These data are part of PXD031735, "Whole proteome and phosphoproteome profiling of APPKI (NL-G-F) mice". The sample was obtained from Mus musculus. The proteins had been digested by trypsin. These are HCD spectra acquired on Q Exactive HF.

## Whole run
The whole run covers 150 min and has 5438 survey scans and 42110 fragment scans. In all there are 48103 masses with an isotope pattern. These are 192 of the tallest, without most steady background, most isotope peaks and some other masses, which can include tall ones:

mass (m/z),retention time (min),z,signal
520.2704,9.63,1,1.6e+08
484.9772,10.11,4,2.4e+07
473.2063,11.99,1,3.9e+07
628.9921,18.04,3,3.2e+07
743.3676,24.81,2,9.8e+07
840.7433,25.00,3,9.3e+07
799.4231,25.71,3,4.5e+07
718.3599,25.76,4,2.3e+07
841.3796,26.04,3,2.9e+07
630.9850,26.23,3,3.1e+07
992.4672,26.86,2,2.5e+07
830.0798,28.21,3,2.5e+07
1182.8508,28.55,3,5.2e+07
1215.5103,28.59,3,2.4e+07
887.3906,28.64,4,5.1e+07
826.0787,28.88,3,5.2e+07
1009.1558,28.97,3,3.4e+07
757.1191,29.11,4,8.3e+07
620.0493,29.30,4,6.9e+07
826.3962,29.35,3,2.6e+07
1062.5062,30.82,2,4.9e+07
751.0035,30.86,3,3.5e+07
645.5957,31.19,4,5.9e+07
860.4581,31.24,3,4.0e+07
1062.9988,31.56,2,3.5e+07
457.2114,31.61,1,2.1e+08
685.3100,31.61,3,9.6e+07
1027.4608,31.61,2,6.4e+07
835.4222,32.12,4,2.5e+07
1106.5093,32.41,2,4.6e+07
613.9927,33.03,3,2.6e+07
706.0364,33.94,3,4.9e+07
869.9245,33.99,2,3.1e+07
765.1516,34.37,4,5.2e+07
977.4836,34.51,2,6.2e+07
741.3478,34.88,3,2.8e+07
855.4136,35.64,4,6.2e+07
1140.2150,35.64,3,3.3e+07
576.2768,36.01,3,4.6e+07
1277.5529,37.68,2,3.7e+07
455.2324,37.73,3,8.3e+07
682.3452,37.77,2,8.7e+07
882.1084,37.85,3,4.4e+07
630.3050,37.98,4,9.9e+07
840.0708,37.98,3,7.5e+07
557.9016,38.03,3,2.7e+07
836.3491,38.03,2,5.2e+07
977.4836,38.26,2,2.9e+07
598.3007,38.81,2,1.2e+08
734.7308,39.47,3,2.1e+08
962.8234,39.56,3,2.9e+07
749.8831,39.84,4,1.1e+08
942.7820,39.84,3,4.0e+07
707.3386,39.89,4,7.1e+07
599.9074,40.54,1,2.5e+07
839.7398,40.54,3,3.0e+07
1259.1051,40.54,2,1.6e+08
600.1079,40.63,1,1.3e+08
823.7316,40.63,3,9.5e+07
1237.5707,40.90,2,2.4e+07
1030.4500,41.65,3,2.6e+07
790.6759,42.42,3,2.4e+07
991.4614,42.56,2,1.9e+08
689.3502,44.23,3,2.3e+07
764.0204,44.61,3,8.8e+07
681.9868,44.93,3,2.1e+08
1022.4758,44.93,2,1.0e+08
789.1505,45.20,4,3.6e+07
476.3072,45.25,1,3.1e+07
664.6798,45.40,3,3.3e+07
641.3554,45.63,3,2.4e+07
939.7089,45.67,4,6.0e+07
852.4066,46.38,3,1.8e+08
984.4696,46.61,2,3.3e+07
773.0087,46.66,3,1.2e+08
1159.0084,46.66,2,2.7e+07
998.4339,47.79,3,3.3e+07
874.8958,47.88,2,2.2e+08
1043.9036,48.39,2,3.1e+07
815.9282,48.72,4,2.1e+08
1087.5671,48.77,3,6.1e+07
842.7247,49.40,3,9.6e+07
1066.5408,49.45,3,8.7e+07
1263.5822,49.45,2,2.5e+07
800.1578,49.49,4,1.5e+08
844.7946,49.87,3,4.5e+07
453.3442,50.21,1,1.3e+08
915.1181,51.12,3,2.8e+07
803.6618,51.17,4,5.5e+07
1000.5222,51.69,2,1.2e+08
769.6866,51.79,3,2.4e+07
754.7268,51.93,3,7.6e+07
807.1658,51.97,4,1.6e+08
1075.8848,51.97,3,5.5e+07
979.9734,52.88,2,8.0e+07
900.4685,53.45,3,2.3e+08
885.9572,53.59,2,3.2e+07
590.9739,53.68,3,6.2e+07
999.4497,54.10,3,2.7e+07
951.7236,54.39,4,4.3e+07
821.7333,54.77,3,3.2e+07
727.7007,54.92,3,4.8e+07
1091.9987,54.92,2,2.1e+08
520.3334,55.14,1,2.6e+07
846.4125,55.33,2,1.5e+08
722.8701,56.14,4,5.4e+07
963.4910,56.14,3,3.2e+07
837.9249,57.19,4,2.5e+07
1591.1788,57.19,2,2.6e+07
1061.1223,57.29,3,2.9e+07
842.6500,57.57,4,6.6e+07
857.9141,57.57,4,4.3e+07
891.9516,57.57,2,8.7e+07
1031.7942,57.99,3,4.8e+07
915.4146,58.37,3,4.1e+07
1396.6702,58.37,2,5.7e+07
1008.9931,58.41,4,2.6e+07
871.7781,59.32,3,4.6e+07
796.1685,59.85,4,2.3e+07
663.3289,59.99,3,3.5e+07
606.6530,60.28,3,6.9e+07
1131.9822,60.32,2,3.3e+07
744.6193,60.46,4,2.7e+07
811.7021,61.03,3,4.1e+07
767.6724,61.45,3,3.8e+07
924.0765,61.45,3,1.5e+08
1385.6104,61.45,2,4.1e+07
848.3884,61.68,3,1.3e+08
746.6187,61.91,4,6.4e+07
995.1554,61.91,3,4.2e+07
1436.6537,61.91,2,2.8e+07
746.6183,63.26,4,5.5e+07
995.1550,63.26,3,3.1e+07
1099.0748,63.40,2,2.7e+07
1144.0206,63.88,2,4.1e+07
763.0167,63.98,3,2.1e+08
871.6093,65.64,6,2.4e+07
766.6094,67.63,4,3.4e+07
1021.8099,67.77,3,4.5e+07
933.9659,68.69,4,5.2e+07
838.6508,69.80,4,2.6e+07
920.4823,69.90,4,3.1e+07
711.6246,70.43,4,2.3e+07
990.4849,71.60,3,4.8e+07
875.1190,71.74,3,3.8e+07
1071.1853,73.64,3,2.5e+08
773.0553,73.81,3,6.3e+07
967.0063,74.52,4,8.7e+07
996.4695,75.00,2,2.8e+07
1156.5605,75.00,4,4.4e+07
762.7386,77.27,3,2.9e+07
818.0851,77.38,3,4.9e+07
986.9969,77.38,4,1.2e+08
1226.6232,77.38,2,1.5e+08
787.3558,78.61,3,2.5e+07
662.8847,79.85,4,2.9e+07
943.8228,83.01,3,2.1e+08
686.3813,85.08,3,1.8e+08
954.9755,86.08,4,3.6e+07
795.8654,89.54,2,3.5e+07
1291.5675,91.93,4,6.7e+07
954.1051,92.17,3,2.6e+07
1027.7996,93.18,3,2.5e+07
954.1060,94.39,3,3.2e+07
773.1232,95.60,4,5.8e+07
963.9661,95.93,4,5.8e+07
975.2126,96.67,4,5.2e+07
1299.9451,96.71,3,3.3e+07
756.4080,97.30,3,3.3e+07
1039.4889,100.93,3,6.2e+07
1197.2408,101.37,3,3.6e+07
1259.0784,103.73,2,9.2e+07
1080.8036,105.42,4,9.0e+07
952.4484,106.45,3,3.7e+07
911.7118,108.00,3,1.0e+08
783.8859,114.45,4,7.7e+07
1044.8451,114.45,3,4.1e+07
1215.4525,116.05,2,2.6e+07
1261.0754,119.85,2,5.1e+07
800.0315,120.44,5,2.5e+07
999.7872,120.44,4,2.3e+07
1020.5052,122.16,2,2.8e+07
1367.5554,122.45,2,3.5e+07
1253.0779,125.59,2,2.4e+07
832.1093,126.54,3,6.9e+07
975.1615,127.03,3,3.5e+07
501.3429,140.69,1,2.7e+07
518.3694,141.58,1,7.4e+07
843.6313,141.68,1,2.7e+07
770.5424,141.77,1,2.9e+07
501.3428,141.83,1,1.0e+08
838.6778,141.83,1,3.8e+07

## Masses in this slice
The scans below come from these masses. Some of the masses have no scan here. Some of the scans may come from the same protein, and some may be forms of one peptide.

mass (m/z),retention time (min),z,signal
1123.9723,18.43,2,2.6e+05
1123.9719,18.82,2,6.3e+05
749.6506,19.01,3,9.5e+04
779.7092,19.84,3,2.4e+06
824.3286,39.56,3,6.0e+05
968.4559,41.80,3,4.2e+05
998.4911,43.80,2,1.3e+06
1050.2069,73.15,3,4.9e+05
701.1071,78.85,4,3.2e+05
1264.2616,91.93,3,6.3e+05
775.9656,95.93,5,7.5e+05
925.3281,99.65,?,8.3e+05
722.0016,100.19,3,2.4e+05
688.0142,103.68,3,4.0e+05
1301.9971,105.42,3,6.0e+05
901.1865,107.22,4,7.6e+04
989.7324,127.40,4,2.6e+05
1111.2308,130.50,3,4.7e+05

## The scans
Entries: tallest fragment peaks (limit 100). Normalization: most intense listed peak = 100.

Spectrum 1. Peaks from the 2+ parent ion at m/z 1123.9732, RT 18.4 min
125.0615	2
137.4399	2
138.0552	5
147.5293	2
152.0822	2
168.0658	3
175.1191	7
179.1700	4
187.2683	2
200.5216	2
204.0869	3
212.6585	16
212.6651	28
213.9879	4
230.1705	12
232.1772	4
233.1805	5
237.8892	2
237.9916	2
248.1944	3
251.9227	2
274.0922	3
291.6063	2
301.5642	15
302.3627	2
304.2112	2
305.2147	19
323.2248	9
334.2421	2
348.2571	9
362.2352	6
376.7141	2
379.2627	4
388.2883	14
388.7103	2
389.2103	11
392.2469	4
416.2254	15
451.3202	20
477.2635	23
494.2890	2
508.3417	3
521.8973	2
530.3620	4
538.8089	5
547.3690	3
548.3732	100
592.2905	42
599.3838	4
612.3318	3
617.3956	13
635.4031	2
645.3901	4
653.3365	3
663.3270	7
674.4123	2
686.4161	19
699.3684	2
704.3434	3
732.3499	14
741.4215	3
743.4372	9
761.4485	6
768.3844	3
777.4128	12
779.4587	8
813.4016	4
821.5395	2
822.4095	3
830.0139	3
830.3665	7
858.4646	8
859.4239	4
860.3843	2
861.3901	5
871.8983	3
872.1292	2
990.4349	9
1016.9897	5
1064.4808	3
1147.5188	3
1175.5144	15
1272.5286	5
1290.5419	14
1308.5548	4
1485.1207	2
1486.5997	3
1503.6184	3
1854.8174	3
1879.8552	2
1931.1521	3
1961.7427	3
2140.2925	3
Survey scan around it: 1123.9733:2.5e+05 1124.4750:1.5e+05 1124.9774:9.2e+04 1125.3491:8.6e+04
Likeliest peptide: [+304.2071]-GDDAS[+79.9663]EEGQN[+0.9840]GS[+79.9663]SPK[+304.2071]
Chance of being right: 90%
Source protein: Alpha-adducin (Add1, Q9QYC0)
Peak identities: 451.3202 [y1]; 548.3732 [y2]; 635.4031 [y3]; 859.4239 [y5]; 362.2352 [b1]; 477.2635 [b2]; 592.2905 [b3]; 663.3270 [b4]; 530.3620 [y2-H2O]; 617.3956 [y3-H2O]; 761.4485 [y5-H3PO4]; 732.3499 [b5-H3PO4]; 861.3901 [b6-H3PO4]; 990.4349 [b7-H3PO4]; 1175.5144 [b9-H3PO4]; 1290.5419 [b10-H3PO4]; 334.2421 [a1]; 305.2147 [whole tag]

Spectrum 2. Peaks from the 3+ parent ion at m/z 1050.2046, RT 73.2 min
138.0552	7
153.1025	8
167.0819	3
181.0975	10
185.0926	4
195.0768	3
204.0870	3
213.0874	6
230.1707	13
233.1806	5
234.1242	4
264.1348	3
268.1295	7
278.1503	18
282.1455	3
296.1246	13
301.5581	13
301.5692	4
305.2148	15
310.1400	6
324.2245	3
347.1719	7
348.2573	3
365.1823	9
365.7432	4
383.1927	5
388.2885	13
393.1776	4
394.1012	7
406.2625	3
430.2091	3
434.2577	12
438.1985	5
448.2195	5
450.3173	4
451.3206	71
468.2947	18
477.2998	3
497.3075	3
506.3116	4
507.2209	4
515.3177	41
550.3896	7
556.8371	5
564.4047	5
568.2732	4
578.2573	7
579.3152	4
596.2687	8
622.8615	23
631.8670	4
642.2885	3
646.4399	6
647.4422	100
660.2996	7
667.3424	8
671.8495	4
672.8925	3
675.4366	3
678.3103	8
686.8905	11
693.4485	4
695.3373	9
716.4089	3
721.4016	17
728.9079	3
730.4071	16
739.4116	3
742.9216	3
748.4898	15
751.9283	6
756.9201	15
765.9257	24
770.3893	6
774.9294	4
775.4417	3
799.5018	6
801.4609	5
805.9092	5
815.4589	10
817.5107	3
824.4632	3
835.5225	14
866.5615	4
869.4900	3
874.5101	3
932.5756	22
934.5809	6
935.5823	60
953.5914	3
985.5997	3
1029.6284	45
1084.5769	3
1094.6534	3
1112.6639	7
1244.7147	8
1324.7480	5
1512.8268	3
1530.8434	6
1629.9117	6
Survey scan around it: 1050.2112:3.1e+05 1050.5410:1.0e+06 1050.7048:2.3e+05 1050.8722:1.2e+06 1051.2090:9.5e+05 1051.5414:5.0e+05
Likeliest peptide: [+304.2071]-EK[+304.2071]S[+79.9663]PPDQSAVPNT[+79.9663]PPSTPVK[+304.2071]
Chance of being right: 90%
Source protein: Alpha-adducin (Add1, Q9QYC0)
Peak identities: 451.3206 [y1]; 550.3896 [y2]; 647.4422 [y3]; 324.2245 [y3^2]; 748.4898 [y4]; 835.5225 [y5]; 932.5756 [y6]; 1029.6284 [y7]; 515.3177 [y7^2]; 434.2577 [b1]; 866.5615 [b2]; 671.8495 [b6^2]; 365.7432 [y4-H2O^2]; 817.5107 [y5-H2O]; 506.3116 [y7-H2O^2]; 1112.6639 [y8-H3PO4]; 556.8371 [y8-H3PO4^2]; 935.5823 [b3-H3PO4]; 468.2947 [b3-H3PO4^2]; 1244.7147 [b6-H3PO4]; 622.8615 [b6-H3PO4^2]; 686.8905 [b7-H3PO4^2]; 730.4071 [b8-H3PO4^2]; 770.3893 [b8-H2O^2]; 1530.8434 [b9-H3PO4]; 765.9257 [b9-H3PO4^2]; 805.9092 [b9-H2O^2]; 1629.9117 [b10-H3PO4]; 815.4589 [b10-H3PO4^2]; 406.2625 [a1]; 167.0819 [int. PS-H2O]; 185.0926 [int. PS]; 213.0874 [int. PD]; 264.1348 [int. PPS-H2O]; 282.1455 [int. PPS]; 310.1400 [int. PPD]; 383.1927 [int. PPST]; 438.1985 [int. PPDQ]; 579.3152 [int. PPSTPV]; 596.2687 [int. PPDQSA]; 305.2148 [whole tag]

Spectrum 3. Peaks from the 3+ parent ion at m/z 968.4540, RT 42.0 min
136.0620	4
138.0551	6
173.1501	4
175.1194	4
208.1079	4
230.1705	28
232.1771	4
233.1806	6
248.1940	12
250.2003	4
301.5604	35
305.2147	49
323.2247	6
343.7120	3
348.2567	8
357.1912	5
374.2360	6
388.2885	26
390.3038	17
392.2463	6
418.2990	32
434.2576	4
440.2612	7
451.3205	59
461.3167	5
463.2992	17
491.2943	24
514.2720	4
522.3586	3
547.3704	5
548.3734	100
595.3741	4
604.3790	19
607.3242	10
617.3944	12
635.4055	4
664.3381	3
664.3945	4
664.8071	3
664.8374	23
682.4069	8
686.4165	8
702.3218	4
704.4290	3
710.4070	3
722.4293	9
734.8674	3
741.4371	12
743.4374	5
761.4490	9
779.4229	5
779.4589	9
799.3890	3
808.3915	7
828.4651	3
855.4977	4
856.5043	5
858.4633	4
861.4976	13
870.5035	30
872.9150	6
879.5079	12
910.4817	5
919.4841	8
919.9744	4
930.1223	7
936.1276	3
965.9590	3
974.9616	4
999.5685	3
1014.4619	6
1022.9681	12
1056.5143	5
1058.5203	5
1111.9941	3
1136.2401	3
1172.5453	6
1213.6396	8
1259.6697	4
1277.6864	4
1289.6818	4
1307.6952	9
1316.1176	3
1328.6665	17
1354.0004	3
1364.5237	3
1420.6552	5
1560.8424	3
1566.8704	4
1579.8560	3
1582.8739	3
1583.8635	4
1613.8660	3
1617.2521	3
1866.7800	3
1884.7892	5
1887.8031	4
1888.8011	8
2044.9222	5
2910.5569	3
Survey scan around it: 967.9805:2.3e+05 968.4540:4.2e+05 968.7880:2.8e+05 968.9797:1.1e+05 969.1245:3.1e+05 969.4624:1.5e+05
Against scan 1, the neutral mass is about 656.41 Da heavier. Shared peaks include scan 1's y1, y2 and y3.
Likeliest peptide: [+304.2071]-WLHSGRGDDASEEGQN[+0.9840]GS[+79.9663]SPK[+304.2071]
Chance of being right: 80%
Close rivals: [+304.2071]-WLHSGRGDDASEEGQ[+0.9840]NGS[+79.9663]SPK[+304.2071], probability 10%
Source protein: Alpha-adducin (Add1, Q9QYC0)
Peak identities, taking the likeliest candidate: 451.3205 [y1]; 548.3734 [y2]; 635.4055 [y3]; 491.2943 [b1]; 604.3790 [b2]; 741.4371 [b3]; 828.4651 [b4]; 1213.6396 [b8]; 607.3242 [b8^2]; 1328.6665 [b9]; 664.8374 [b9^2]; 808.3915 [b12^2]; 872.9150 [b13^2]; 2044.9222 [b16]; 1022.9681 [b16^2]; 617.3944 [y3-H2O]; 704.4290 [y4-H3PO4]; 761.4490 [y5-H3PO4]; 734.8674 [b11-H2O^2]; 799.3890 [b12-H2O^2]; 1014.4619 [b16-NH3^2]; 463.2992 [a1]; 305.2147 [whole tag]

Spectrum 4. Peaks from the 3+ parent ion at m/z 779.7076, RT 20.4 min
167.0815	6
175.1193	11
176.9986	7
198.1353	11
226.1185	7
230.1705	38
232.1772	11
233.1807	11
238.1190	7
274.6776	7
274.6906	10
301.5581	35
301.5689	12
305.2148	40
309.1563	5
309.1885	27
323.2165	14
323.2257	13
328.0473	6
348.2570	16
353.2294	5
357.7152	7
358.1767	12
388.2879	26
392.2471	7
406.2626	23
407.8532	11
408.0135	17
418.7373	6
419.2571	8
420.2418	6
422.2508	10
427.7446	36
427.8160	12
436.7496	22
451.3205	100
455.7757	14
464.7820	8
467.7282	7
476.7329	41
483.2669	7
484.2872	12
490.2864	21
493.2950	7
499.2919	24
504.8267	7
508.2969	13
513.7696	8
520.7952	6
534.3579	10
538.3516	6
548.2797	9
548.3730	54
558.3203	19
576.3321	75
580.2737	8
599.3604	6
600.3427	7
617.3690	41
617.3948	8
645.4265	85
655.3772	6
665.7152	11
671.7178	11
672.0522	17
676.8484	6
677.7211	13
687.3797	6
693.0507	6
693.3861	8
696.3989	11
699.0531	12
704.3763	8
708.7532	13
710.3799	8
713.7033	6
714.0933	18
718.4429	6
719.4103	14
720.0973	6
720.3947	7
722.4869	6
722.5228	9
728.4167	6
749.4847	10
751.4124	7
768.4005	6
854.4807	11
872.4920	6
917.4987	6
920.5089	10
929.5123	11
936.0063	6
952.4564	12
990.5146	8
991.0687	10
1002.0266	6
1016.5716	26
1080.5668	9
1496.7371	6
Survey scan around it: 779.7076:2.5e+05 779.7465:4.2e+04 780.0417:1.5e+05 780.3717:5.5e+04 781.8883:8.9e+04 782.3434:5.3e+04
Likeliest peptide: [+304.2071]-SRS[+79.9663]PGTPAGEGSGS[+79.9663]PPK[+304.2071]
Chance of being right: 70%
Close rivals: [+304.2071]-SRS[+79.9663]PGTPAGEGS[+79.9663]GSPPK[+304.2071], probability 20%
Source protein: Alpha-adducin (Add1, Q9QYC0)
Peak identities, taking the likeliest candidate: 451.3205 [y1]; 548.3730 [y2]; 274.6906 [y2^2]; 645.4265 [y3]; 323.2165 [y3^2]; 392.2471 [b1]; 274.6776 [b2^2]; 358.1767 [b3^2]; 617.3690 [b3-H3PO4]; 309.1885 [b3-H3PO4^2]; 357.7152 [b4-H3PO4^2]; 872.4920 [b6-H3PO4]; 952.4564 [b6-H2O]; 436.7496 [b6-H3PO4^2]; 476.7329 [b6-H2O^2]; 520.7952 [b8-H3PO4^2]; 226.1185 [int. PAG]; 305.2148 [whole tag]

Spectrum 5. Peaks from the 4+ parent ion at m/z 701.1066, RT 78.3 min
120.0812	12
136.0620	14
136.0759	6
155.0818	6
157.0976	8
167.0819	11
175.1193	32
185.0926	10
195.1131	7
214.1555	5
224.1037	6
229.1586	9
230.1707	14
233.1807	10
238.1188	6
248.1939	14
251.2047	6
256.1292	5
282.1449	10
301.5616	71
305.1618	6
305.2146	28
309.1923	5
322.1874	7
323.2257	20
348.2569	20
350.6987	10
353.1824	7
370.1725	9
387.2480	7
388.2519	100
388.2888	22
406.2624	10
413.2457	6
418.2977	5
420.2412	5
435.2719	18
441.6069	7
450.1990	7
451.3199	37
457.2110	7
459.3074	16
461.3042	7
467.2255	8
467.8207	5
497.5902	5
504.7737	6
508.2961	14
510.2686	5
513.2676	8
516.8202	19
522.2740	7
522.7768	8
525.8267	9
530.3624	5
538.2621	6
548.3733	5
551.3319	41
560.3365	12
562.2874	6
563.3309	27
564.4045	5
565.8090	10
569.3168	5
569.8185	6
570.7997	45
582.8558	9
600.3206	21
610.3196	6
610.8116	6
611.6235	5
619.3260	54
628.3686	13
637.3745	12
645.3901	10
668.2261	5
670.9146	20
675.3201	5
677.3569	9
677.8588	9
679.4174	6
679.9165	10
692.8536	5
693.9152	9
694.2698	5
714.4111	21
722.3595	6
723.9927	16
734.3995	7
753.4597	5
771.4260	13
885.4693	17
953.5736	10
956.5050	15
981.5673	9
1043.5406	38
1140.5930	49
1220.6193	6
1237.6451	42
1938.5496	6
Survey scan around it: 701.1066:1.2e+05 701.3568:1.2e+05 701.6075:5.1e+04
Likeliest peptide: [+304.2071]-T[+79.9663]PK[+304.2071]DS[+79.9663]PGIPPSANAHQLFR
Chance of being right: 99%
Source protein: Ribosomal protein S6 kinase alpha-3 (Rps6ka3, P18654)
Peak identities: 175.1193 [y1]; 322.1874 [y2]; 435.2719 [y3]; 563.3309 [y4]; 350.6987 [y5^2]; 771.4260 [y6]; 885.4693 [y7]; 956.5050 [y8]; 1043.5406 [y9]; 522.2740 [y9^2]; 1140.5930 [y10]; 570.7997 [y10^2]; 1237.6451 [y11]; 619.3260 [y11^2]; 508.2961 [b3^2]; 565.8090 [b4^2]; 305.1618 [y2-NH3]; 513.2676 [y9-H2O^2]; 562.2874 [y10-NH3^2]; 1220.6193 [y11-NH3]; 610.3196 [y11-H2O^2]; 610.8116 [y11-NH3^2]; 459.3074 [b3-H3PO4^2]; 516.8202 [b4-H3PO4^2]; 600.3206 [b5-H3PO4^2]; 677.3569 [b7-H3PO4^2]; 238.1188 [int. PSA-H2O]; 256.1292 [int. PSA]; 282.1449 [int. PPS]; 353.1824 [int. PPSA]; 370.1725 [int. PSAN]; 467.2255 [int. PPSAN]; 538.2621 [int. PPSANA]; 645.3901 [int. PK[+304.2071]D]; 120.0812 [imm. F]; 305.2146 [whole tag]; 522.7768 [y9^2+i]; 677.8588 [b7-H3PO4^2+i]

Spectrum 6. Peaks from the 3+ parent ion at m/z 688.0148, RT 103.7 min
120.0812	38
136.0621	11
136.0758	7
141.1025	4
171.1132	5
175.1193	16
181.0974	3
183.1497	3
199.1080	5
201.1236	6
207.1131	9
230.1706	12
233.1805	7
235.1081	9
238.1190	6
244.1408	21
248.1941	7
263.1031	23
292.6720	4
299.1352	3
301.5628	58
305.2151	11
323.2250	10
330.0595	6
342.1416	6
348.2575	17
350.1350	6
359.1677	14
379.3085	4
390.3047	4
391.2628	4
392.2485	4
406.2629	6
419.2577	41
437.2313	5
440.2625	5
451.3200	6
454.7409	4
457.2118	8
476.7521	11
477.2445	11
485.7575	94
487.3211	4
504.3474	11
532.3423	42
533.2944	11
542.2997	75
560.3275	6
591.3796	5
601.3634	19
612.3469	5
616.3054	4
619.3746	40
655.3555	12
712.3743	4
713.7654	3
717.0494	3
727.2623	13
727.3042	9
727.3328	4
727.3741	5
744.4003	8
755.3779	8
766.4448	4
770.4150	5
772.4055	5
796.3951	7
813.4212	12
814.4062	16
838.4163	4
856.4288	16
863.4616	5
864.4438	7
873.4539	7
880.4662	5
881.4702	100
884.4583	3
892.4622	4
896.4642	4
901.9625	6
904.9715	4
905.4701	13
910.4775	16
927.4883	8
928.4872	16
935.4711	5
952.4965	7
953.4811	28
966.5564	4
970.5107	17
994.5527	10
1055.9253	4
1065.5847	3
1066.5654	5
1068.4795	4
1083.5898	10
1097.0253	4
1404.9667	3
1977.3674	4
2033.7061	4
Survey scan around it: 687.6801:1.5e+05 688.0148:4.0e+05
Likeliest peptide: [+304.2071]-NLSFDIPTGSLRDS[+79.9663]R
Chance of being right: 99%
Source protein: Vacuolar protein sorting 13D (Vps13d, B1ART2)
Peak identities: 175.1193 [y1]; 1068.4795 [y9]; 419.2577 [b1]; 532.3423 [b2]; 619.3746 [b3]; 766.4448 [b4]; 881.4702 [b5]; 994.5527 [b6]; 244.1408 [y2-H3PO4]; 359.1677 [y3-H3PO4]; 772.4055 [y7-H3PO4]; 873.4539 [y8-H3PO4]; 437.2313 [y8-H3PO4^2]; 970.5107 [y9-H3PO4]; 485.7575 [y9-H3PO4^2]; 1083.5898 [y10-H3PO4]; 542.2997 [y10-H3PO4^2]; 601.3634 [b3-H2O]; 863.4616 [b5-H2O]; 864.4438 [b5-NH3]; 391.2628 [a1]; 504.3474 [a2]; 591.3796 [a3]; 966.5564 [a6]; 655.3555 [p-H3PO4^3]; 171.1132 [int. PT-CO]; 181.0974 [int. PT-H2O]; 199.1080 [int. PT]; 201.1236 [int. LS]; 207.1131 [int. SF-CO]; 235.1081 [int. SF]; 263.1031 [int. FD]; 350.1350 [int. SFD]; 612.3469 [int. PTGSLR]; 120.0812 [imm. F]; 305.2151 [whole tag]

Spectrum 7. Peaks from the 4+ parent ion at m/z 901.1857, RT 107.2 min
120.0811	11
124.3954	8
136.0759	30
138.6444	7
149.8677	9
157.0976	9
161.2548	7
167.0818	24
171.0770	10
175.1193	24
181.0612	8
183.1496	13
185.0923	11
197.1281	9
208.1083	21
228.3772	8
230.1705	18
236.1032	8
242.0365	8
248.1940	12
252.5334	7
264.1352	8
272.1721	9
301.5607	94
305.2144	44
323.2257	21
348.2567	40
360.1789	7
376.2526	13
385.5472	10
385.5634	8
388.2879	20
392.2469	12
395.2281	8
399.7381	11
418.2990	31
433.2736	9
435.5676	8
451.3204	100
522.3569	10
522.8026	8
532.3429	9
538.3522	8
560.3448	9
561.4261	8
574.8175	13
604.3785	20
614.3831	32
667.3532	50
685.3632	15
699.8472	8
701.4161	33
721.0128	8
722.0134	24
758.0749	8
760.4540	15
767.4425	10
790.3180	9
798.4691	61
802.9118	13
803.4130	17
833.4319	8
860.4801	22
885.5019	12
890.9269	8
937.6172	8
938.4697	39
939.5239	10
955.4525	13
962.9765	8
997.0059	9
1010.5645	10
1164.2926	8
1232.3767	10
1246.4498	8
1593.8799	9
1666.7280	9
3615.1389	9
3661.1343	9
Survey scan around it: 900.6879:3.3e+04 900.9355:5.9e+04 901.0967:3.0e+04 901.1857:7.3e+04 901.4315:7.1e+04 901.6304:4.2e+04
Likeliest peptide: [+304.2071]-LWYTAAHHT[+79.9663]SLDQSS[+79.9663]PPLSGTSPSYK[+304.2071] via the M+2 peak
Chance of being right: 25%
Close rivals: [+304.2071]-LWYTAAHHTS[+79.9663]LDQSS[+79.9663]PPLSGTSPSYK[+304.2071] via the M+2 peak, probability 25%; [+304.2071]-LWYTAAHHT[+79.9663]SLDQS[+79.9663]SPPLSGTSPSYK[+304.2071] via the M+2 peak, probability 5%; [+304.2071]-LWYTAAHHTS[+79.9663]LDQS[+79.9663]SPPLSGTSPSYK[+304.2071] via the M+2 peak, probability 5%
Source protein: Histone deacetylase 9 (Hdac9, Q99N13), if the peptide is right
Peak identities, taking the likeliest candidate: 451.3204 [y1]; 614.3831 [y2]; 701.4161 [y3]; 798.4691 [y4]; 399.7381 [y4^2]; 885.5019 [y5]; 418.2990 [b1]; 604.3785 [b2]; 767.4425 [b3]; 939.5239 [b5]; 1010.5645 [b6]; 890.9269 [b12^2]; 395.2281 [int. PPLS]; 136.0759 [imm. Y]; 305.2144 [whole tag]

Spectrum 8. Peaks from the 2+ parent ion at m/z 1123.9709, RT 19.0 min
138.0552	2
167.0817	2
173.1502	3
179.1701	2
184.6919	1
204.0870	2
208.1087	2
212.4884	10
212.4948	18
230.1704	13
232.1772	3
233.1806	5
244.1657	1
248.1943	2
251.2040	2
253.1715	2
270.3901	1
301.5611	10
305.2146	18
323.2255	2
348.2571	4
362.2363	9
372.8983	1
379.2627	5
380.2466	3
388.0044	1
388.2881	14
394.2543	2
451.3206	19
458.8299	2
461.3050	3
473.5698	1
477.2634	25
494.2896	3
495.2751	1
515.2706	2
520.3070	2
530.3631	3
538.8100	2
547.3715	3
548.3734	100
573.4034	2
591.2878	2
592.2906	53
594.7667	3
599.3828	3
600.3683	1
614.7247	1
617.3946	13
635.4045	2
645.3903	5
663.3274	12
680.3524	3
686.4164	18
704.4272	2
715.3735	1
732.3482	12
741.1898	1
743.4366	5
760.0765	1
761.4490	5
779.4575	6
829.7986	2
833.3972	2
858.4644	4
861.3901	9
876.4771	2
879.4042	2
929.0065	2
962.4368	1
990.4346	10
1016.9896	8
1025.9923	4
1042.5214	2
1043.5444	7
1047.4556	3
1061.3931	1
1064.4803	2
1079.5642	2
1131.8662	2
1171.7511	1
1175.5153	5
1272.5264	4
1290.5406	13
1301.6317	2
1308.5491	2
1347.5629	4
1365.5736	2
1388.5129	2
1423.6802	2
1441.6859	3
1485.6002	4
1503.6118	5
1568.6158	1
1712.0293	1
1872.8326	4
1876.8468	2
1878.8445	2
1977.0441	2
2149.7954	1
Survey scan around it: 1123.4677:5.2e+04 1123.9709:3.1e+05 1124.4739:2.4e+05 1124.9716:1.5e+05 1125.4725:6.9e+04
Likeliest peptide: [+304.2071]-GDDAS[+79.9663]EEGQNGSS[+79.9663]PK[+304.2071] via the M+1 peak
Chance of being right: 45%
Close rivals: [+304.2071]-GDDASEEGQN[+0.9840]GS[+79.9663]S[+79.9663]PK[+304.2071], probability 25%
Source protein: Alpha-adducin (Add1, Q9QYC0), if the peptide is right
Peak identities, taking the likeliest candidate: 451.3206 [y1]; 548.3734 [y2]; 715.3735 [y3]; 362.2363 [b1]; 477.2634 [b2]; 592.2906 [b3]; 663.3274 [b4]; 530.3631 [y2-H2O]; 617.3946 [y3-H3PO4]; 704.4272 [y4-H3PO4]; 761.4490 [y5-H3PO4]; 732.3482 [b5-H3PO4]; 861.3901 [b6-H3PO4]; 990.4346 [b7-H3PO4]; 1047.4556 [b8-H3PO4]; 1175.5153 [b9-H3PO4]; 305.2146 [whole tag]

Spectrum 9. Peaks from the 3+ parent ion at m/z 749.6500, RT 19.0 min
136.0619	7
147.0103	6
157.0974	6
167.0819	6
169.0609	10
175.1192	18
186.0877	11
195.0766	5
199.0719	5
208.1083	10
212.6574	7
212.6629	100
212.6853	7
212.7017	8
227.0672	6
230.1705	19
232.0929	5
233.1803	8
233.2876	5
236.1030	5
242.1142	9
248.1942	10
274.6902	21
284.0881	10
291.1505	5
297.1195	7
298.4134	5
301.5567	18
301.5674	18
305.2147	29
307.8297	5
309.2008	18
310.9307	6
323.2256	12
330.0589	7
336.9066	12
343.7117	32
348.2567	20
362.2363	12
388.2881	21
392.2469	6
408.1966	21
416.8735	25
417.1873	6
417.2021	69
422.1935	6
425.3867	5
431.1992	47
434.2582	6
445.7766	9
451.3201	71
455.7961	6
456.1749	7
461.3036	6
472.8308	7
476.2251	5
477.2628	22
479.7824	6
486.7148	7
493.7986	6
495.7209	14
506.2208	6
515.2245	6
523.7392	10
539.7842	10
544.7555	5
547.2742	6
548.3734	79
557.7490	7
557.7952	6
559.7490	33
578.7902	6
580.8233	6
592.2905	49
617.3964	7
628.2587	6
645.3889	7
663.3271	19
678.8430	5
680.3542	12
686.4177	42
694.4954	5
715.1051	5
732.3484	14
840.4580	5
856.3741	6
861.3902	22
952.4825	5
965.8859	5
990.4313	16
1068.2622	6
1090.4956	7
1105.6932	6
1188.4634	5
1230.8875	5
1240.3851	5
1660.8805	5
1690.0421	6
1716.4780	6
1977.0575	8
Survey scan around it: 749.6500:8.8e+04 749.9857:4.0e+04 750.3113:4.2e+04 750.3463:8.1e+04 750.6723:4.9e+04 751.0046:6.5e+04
The same neutral mass as scan 1, in a different charge state. Shared peaks include scan 1's b1, b2, b3, b4, y1 and y2.
Likeliest peptide: [+304.2071]-GDDAS[+79.9663]EEGQN[+0.9840]GS[+79.9663]SPK[+304.2071]
Chance of being right: 55%
Close rivals: [+304.2071]-GDDAS[+79.9663]EEGQNGSS[+79.9663]PK[+304.2071] via the M+1 peak, probability 30%
Source protein: Alpha-adducin (Add1, Q9QYC0)
Peak identities, taking the likeliest candidate: 451.3201 [y1]; 548.3734 [y2]; 274.6902 [y2^2]; 362.2363 [b1]; 477.2628 [b2]; 592.2905 [b3]; 663.3271 [b4]; 617.3964 [y3-H2O]; 309.2008 [y3-H2O^2]; 732.3484 [b5-H3PO4]; 861.3902 [b6-H3PO4]; 990.4313 [b7-H3PO4]; 305.2147 [whole tag]

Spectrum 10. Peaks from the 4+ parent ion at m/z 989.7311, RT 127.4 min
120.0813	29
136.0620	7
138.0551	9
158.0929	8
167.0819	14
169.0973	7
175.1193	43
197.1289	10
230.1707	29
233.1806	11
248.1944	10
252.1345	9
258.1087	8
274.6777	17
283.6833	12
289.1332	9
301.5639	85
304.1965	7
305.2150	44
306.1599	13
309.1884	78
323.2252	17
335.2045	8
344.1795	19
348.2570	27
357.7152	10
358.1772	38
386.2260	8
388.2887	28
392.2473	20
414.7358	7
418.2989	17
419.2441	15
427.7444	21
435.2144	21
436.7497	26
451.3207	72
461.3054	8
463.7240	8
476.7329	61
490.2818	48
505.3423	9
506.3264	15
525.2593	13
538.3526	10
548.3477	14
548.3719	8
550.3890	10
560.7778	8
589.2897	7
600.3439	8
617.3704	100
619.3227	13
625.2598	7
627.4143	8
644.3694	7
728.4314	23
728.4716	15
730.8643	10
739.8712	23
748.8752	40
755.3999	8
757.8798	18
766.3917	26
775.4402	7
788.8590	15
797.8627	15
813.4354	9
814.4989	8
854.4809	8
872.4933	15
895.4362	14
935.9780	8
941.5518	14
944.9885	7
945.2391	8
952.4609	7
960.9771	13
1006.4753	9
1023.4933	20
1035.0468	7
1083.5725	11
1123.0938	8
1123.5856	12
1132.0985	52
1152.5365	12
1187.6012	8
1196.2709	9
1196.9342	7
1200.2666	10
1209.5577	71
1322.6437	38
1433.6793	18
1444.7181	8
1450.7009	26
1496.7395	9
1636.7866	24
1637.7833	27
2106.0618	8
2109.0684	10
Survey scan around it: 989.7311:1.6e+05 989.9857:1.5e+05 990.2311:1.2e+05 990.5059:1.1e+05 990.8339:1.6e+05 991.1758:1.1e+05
Likeliest peptide: [+304.2071]-SRS[+79.9663]PGT[+79.9663]PAGEGSGSPPK[+304.2071]WQIGEQEFEALMR via the M+1 peak
Chance of being right: 98%
Source protein: Alpha-adducin (Add1, Q9QYC0)
Peak identities: 175.1193 [y1]; 306.1599 [y2]; 419.2441 [y3]; 490.2818 [y4]; 619.3227 [y5]; 766.3917 [y6]; 895.4362 [y7]; 1023.4933 [y8]; 1152.5365 [y9]; 1209.5577 [y10]; 1322.6437 [y11]; 1450.7009 [y12]; 1636.7866 [y13]; 1035.0468 [y14^2]; 1083.5725 [y15^2]; 1132.0985 [y16^2]; 392.2473 [b1]; 548.3477 [b2]; 274.6777 [b2^2]; 358.1772 [b3^2]; 435.2144 [b5^2]; 158.0929 [y1-NH3]; 289.1332 [y2-NH3]; 1006.4753 [y8-NH3]; 1433.6793 [y12-NH3]; 1123.0938 [y16-H2O^2]; 1123.5856 [y16-NH3^2]; 1444.7181 [y24-NH3^2]; 617.3704 [b3-H3PO4]; 309.1884 [b3-H3PO4^2]; 357.7152 [b4-H3PO4^2]; 386.2260 [b5-H3PO4^2]; 952.4609 [b6-H3PO4]; 476.7329 [b6-H3PO4^2]; 525.2593 [b7-H3PO4^2]; 560.7778 [b8-H3PO4^2]; 589.2897 [b9-H3PO4^2]; 797.8627 [b14-H3PO4^2]; 169.0973 [int. PA]; 258.1087 [int. EQ]; 627.4143 [int. PPK[+304.2071]]; 941.5518 [int. PPK[+304.2071]WQ]; 120.0813 [imm. F]; 305.2150 [whole tag]; 1637.7833 [y13+i]

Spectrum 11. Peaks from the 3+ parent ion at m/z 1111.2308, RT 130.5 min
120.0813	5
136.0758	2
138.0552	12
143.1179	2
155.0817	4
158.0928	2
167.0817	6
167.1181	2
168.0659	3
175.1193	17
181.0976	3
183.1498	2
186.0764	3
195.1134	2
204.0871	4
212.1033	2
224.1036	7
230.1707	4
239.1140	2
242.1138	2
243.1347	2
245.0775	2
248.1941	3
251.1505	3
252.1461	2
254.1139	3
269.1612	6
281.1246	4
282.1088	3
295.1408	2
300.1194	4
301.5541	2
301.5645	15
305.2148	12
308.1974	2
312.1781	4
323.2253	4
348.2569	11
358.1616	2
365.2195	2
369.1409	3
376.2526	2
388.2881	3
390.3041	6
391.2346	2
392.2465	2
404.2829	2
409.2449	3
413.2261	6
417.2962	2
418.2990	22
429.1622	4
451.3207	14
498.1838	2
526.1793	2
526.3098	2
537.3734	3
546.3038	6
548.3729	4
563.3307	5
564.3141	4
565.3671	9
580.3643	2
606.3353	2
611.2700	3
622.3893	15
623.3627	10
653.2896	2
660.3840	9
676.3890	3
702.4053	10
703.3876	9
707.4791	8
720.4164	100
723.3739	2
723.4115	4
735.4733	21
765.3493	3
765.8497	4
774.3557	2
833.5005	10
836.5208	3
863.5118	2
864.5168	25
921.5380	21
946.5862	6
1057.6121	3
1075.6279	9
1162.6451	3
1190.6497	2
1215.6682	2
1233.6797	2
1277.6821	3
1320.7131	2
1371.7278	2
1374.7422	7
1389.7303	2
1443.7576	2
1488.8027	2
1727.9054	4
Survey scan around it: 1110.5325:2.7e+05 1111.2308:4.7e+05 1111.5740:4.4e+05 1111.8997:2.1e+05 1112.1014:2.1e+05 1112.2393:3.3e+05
Likeliest peptide: [+304.2071]-LFGLEGPGSASSVGGGLS[+79.9663]PSDELLPPLTHR
Chance of being right: 80%
Close rivals: [+304.2071]-LFGLEGPGSASS[+79.9663]VGGGLSPSDELLPPLTHR, probability 5%
Source protein: Transmembrane protein 151B (Tmem151b, Q68FE7)
Peak identities, taking the likeliest candidate: 175.1193 [y1]; 312.1781 [y2]; 413.2261 [y3]; 526.3098 [y4]; 623.3627 [y5]; 720.4164 [y6]; 833.5005 [y7]; 946.5862 [y8]; 1190.6497 [y10]; 1277.6821 [y11]; 1374.7422 [y12]; 418.2990 [b1]; 565.3671 [b2]; 622.3893 [b3]; 735.4733 [b4]; 864.5168 [b5]; 921.5380 [b6]; 1162.6451 [b9]; 1233.6797 [b10]; 1320.7131 [b11]; 158.0928 [y1-NH3]; 606.3353 [y5-NH3]; 702.4053 [y6-H2O]; 703.3876 [y6-NH3]; 1443.7576 [y13-H3PO4]; 1727.9054 [y17-H3PO4]; 1215.6682 [b10-H2O]; 1389.7303 [b12-H2O]; 1488.8027 [b13-H2O]; 390.3041 [a1]; 537.3734 [a2]; 707.4791 [a4]; 836.5208 [a5]; 155.0817 [int. GP]; 167.1181 [int. PP-CO]; 195.1134 [int. PP]; 212.1033 [int. GPG]; 224.1036 [int. PGS-H2O]; 239.1140 [int. TH]; 242.1138 [int. PGS]; 243.1347 [int. LE]; 245.0775 [int. DE]; 282.1088 [int. PSD-H2O]; 300.1194 [int. PSD]; 308.1974 [int. LPP]; 358.1616 [int. DEL]; 409.2449 [int. PPLT]; 429.1622 [int. PSDE]; 546.3038 [int. PPLTH]; 120.0813 [imm. F]; 305.2148 [whole tag]

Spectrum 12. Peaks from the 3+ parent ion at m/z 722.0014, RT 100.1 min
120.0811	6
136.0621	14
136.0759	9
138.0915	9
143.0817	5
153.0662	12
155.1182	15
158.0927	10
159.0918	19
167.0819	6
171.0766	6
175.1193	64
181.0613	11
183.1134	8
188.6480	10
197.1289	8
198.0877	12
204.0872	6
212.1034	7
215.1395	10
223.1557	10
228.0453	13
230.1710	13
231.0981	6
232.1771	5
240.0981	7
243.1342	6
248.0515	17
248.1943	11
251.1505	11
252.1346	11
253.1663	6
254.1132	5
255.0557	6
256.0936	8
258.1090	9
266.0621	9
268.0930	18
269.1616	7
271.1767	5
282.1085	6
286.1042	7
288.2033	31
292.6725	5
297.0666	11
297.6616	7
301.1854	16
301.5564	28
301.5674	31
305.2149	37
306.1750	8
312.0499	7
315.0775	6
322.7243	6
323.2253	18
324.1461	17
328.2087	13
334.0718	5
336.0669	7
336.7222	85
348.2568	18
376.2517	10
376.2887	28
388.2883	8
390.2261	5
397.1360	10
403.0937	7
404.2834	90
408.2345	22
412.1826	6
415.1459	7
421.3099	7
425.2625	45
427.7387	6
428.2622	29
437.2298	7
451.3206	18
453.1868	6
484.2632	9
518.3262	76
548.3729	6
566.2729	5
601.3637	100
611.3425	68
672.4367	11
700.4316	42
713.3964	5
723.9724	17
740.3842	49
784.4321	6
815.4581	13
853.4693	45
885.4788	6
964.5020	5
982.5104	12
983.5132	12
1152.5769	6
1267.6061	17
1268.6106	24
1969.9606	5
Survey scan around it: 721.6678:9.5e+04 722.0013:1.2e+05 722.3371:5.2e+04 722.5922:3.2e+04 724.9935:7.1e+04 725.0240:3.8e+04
Likeliest peptide: [+304.2071]-VNT[+79.9663]VDS[+79.9663]TELEWHIR via the M+1 peak
Chance of being right: 65%
Close rivals: [+304.2071]-VNT[+79.9663]VDST[+79.9663]ELEWHIR via the M+1 peak, probability 30%
Source protein: Transmembrane protein 151B (Tmem151b, Q68FE7)
Peak identities, taking the likeliest candidate: 175.1193 [y1]; 288.2033 [y2]; 425.2625 [y3]; 611.3425 [y4]; 306.1750 [y4^2]; 740.3842 [y5]; 853.4693 [y6]; 982.5104 [y7]; 404.2834 [b1]; 518.3262 [b2]; 158.0927 [y1-NH3]; 271.1767 [y2-NH3]; 408.2345 [y3-NH3]; 297.6616 [y4-NH3^2]; 964.5020 [y7-H2O]; 1152.5769 [y9-H3PO4]; 1267.6061 [y10-H3PO4]; 601.3637 [b3-H3PO4]; 700.4316 [b4-H3PO4]; 815.4581 [b5-H3PO4]; 376.2887 [a1]; 215.1395 [int. EL-CO]; 223.1557 [int. HI-CO]; 231.0981 [int. TE]; 243.1342 [int. EL]; 251.1505 [int. HI]; 324.1461 [int. WH]; 437.2298 [int. WHI]; 453.1868 [int. EWH]; 566.2729 [int. LEWH]; 159.0918 [imm. W]; 305.2149 [whole tag]; 983.5132 [y7+i]; 1268.6106 [y10-H3PO4+i]

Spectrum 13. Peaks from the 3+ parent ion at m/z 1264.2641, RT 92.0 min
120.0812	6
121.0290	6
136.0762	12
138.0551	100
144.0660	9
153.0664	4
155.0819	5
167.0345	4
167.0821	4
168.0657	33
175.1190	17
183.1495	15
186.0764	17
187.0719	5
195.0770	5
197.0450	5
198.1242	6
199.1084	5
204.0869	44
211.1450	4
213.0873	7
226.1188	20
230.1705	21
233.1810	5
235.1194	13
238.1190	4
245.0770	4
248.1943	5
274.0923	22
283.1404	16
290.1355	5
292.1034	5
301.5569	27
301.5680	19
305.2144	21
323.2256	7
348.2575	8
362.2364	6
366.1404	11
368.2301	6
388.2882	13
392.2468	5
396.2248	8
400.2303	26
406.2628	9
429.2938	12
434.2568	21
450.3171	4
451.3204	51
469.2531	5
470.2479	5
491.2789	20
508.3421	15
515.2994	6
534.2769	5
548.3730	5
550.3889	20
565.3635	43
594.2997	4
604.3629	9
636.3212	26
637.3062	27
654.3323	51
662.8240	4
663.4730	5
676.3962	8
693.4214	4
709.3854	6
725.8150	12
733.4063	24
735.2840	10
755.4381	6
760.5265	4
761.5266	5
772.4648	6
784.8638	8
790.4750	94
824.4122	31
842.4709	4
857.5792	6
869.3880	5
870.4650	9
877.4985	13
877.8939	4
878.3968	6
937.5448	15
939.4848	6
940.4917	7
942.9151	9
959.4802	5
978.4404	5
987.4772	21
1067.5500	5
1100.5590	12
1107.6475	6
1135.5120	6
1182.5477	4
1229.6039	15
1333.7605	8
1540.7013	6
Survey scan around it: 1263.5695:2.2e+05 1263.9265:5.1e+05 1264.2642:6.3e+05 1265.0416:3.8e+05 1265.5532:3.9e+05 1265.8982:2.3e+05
Likeliest peptide: none found

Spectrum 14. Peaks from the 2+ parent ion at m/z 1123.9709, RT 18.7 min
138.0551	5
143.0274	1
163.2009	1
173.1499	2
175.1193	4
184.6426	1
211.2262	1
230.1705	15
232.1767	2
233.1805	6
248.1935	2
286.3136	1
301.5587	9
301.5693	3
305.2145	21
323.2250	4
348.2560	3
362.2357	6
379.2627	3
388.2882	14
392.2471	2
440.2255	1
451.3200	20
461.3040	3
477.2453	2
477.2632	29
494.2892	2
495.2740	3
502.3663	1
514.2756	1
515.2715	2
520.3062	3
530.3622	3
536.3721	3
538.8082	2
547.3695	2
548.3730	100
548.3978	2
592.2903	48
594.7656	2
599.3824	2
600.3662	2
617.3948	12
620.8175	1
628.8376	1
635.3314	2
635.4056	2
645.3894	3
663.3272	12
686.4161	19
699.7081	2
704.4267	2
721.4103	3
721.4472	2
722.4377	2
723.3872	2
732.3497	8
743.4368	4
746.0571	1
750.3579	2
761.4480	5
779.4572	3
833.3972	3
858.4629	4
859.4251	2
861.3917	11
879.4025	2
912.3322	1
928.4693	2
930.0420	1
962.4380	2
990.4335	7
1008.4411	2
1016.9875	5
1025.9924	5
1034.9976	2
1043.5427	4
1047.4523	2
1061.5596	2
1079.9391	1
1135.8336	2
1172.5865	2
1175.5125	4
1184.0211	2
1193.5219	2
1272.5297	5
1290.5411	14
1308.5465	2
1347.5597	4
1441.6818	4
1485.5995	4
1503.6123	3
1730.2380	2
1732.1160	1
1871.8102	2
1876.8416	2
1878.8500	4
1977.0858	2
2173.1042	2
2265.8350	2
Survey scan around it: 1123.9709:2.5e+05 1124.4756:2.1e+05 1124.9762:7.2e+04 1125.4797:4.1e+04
Same precursor as scan 1 and at about the same time. A modification may sit on another residue here, which would move the fragments between the two sites. The peaks in common include scan 1's b1, b2, b3, b4, y1 and y2.
Likeliest peptide: [+304.2071]-GDDASEEGQN[+0.9840]GS[+79.9663]S[+79.9663]PK[+304.2071]
Chance of being right: 85%
Source protein: Alpha-adducin (Add1, Q9QYC0)
Peak identities: 451.3200 [y1]; 548.3730 [y2]; 362.2357 [b1]; 477.2632 [b2]; 592.2903 [b3]; 663.3272 [b4]; 750.3579 [b5]; 879.4025 [b6]; 1008.4411 [b7]; 1193.5219 [b9]; 1308.5465 [b10]; 530.3622 [y2-H2O]; 617.3948 [y3-H3PO4]; 732.3497 [b5-H2O]; 861.3917 [b6-H2O]; 990.4335 [b7-H2O]; 1047.4523 [b8-H2O]; 1175.5125 [b9-H2O]; 1290.5411 [b10-H2O]; 1347.5597 [b11-H2O]; 635.3314 [a4]; 305.2145 [whole tag]

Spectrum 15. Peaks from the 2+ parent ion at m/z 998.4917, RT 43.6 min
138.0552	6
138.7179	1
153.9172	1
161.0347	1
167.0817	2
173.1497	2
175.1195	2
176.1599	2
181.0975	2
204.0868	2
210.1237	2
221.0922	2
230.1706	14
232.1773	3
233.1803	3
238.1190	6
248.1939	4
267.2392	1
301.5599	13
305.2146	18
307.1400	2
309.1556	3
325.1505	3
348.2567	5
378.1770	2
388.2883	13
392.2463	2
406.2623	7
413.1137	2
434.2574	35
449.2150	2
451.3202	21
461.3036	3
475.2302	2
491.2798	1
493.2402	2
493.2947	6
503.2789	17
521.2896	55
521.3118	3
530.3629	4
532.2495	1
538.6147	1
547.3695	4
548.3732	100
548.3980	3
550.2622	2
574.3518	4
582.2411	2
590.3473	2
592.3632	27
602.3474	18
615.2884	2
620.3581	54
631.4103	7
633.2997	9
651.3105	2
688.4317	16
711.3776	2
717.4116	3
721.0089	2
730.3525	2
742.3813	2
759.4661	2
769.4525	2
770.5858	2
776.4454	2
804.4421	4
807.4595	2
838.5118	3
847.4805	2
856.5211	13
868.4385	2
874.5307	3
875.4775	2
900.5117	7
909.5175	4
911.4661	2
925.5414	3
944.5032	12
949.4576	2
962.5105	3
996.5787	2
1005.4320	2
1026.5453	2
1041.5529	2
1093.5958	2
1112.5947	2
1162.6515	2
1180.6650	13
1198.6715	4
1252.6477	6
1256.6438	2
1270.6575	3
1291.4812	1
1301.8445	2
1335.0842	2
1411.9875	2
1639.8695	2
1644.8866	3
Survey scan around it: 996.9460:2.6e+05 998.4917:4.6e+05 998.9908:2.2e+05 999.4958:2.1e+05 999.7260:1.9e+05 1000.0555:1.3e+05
Likeliest peptide: [+304.2071]-ESVPSAS[+79.9663]PAGT[+79.9663]PK[+304.2071]
Chance of being right: 99%
Source protein: Vacuolar protein sorting 13D (Vps13d, B1ART2)
Peak identities: 451.3202 [y1]; 548.3732 [y2]; 434.2574 [b1]; 521.2896 [b2]; 620.3581 [b3]; 717.4116 [b4]; 804.4421 [b5]; 875.4775 [b6]; 530.3629 [y2-H2O]; 631.4103 [y3-H3PO4]; 711.3776 [y3-H2O]; 688.4317 [y4-H3PO4]; 759.4661 [y5-H3PO4]; 856.5211 [y6-H3PO4]; 503.2789 [b2-H2O]; 602.3474 [b3-H2O]; 944.5032 [b7-H3PO4]; 1041.5529 [b8-H3PO4]; 1112.5947 [b9-H3PO4]; 406.2623 [a1]; 493.2947 [a2]; 592.3632 [a3]; 776.4454 [a5]; 847.4805 [a6]; 305.2146 [whole tag]

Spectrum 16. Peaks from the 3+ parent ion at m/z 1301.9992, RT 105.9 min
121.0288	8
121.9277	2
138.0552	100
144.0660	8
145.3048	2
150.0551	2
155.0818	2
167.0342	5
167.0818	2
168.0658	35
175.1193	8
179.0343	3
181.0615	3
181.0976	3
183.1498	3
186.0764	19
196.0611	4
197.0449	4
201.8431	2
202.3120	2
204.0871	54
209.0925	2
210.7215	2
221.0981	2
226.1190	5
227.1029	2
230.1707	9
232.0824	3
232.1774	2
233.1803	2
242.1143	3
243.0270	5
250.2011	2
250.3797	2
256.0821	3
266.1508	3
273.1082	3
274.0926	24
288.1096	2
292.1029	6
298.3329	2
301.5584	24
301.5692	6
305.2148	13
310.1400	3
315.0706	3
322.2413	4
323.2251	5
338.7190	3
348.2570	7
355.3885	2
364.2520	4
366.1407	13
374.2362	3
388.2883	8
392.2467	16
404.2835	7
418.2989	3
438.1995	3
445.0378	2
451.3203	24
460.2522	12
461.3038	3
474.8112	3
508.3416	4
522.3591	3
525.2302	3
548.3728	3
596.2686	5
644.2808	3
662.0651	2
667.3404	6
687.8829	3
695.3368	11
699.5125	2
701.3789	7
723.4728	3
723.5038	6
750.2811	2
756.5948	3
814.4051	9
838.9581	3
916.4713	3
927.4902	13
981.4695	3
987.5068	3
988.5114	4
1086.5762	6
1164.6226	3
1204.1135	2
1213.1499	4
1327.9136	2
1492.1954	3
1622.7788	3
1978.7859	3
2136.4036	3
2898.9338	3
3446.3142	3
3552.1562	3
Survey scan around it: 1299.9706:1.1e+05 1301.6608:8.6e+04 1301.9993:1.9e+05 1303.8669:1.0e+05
Likeliest peptide: [+304.2071]-SPPDQSAVPNTPPST[+79.9663]PVK[+304.2071]LEEDLPQEPTSR via the M+2 peak
Chance of being right: 50%
Close rivals: [+304.2071]-SPPDQSAVPNTPPS[+79.9663]TPVK[+304.2071]LEEDLPQEPTSR via the M+2 peak, probability 25%; [+304.2071]-SPPDQSAVPNT[+79.9663]PPSTPVK[+304.2071]LEEDLPQEPTSR via the M+2 peak, probability 15%
Source protein: Alpha-adducin (Add1, Q9QYC0)
Peak identities, taking the likeliest candidate: 175.1193 [y1]; 460.2522 [y4]; 814.4051 [y7]; 927.4902 [y8]; 1204.1135 [y18^2]; 392.2467 [b1]; 701.3789 [b4]; 916.4713 [b6]; 987.5068 [b7]; 1086.5762 [b8]; 364.2520 [a1]; 461.3038 [a2]; 305.2148 [whole tag]; 988.5114 [b7+i]

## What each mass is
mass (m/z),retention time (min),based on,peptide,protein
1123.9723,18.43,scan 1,[+304.2071]-GDDAS[+79.9663]EEGQN[+0.9840]GS[+79.9663]SPK[+304.2071],Add1
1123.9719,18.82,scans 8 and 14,[+304.2071]-GDDASEEGQN[+0.9840]GS[+79.9663]S[+79.9663]PK[+304.2071],Add1
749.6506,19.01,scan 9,[+304.2071]-GDDAS[+79.9663]EEGQN[+0.9840]GS[+79.9663]SPK[+304.2071] (modification uncertain),Add1
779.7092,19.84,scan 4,[+304.2071]-SRS[+79.9663]PGTPAGEGSGS[+79.9663]PPK[+304.2071] (site uncertain),Add1
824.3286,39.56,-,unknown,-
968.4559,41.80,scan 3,[+304.2071]-WLHSGRGDDASEEGQN[+0.9840]GS[+79.9663]SPK[+304.2071] (uncertain),Add1
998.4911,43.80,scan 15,[+304.2071]-ESVPSAS[+79.9663]PAGT[+79.9663]PK[+304.2071],Vps13d
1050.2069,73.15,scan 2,[+304.2071]-EK[+304.2071]S[+79.9663]PPDQSAVPNT[+79.9663]PPSTPVK[+304.2071],Add1
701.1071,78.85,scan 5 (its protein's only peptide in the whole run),[+304.2071]-T[+79.9663]PK[+304.2071]DS[+79.9663]PGIPPSANAHQLFR,Rps6ka3 (rests on one peptide)
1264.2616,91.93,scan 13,unknown,-
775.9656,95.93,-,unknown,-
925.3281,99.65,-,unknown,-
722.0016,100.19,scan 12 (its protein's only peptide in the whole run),[+304.2071]-VNT[+79.9663]VDS[+79.9663]TELEWHIR via the M+1 peak (site uncertain),Tmem151b (rests on one peptide)
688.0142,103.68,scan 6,[+304.2071]-NLSFDIPTGSLRDS[+79.9663]R,Vps13d
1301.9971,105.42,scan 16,[+304.2071]-SPPDQSAVPNTPPST[+79.9663]PVK[+304.2071]LEEDLPQEPTSR via the M+2 peak (site uncertain),Add1
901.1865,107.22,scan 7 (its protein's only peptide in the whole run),[+304.2071]-LWYTAAHHT[+79.9663]SLDQSS[+79.9663]PPLSGTSPSYK[+304.2071] via the M+2 peak (only a guess),"Hdac9, if the peptide is right (rests on one peptide)"
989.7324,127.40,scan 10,[+304.2071]-SRS[+79.9663]PGT[+79.9663]PAGEGSGSPPK[+304.2071]WQIGEQEFEALMR via the M+1 peak,Add1
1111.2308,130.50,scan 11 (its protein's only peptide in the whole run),[+304.2071]-LFGLEGPGSASSVGGGLS[+79.9663]PSDELLPPLTHR (site uncertain),Tmem151b (rests on one peptide)

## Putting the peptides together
- Scans 1, 2, 3, 4, 9, 10, 14 and 16: 6 peptides of Alpha-adducin (Add1, Q9QYC0). These scans cover residues 353-382, 447-467 and 598-629 of its 735 residues. Scan 8 may belong here too.
- Scans 6 and 15: 2 peptides of Vacuolar protein sorting 13D (Vps13d, B1ART2). These scans cover residues 1026-1040 and 2074-2086 of its 4390 residues.
- Scans 11 and 12: 2 peptides of Transmembrane protein 151B (Tmem151b, Q68FE7). These scans cover residues 326-355 and 359-372 of its 561 residues.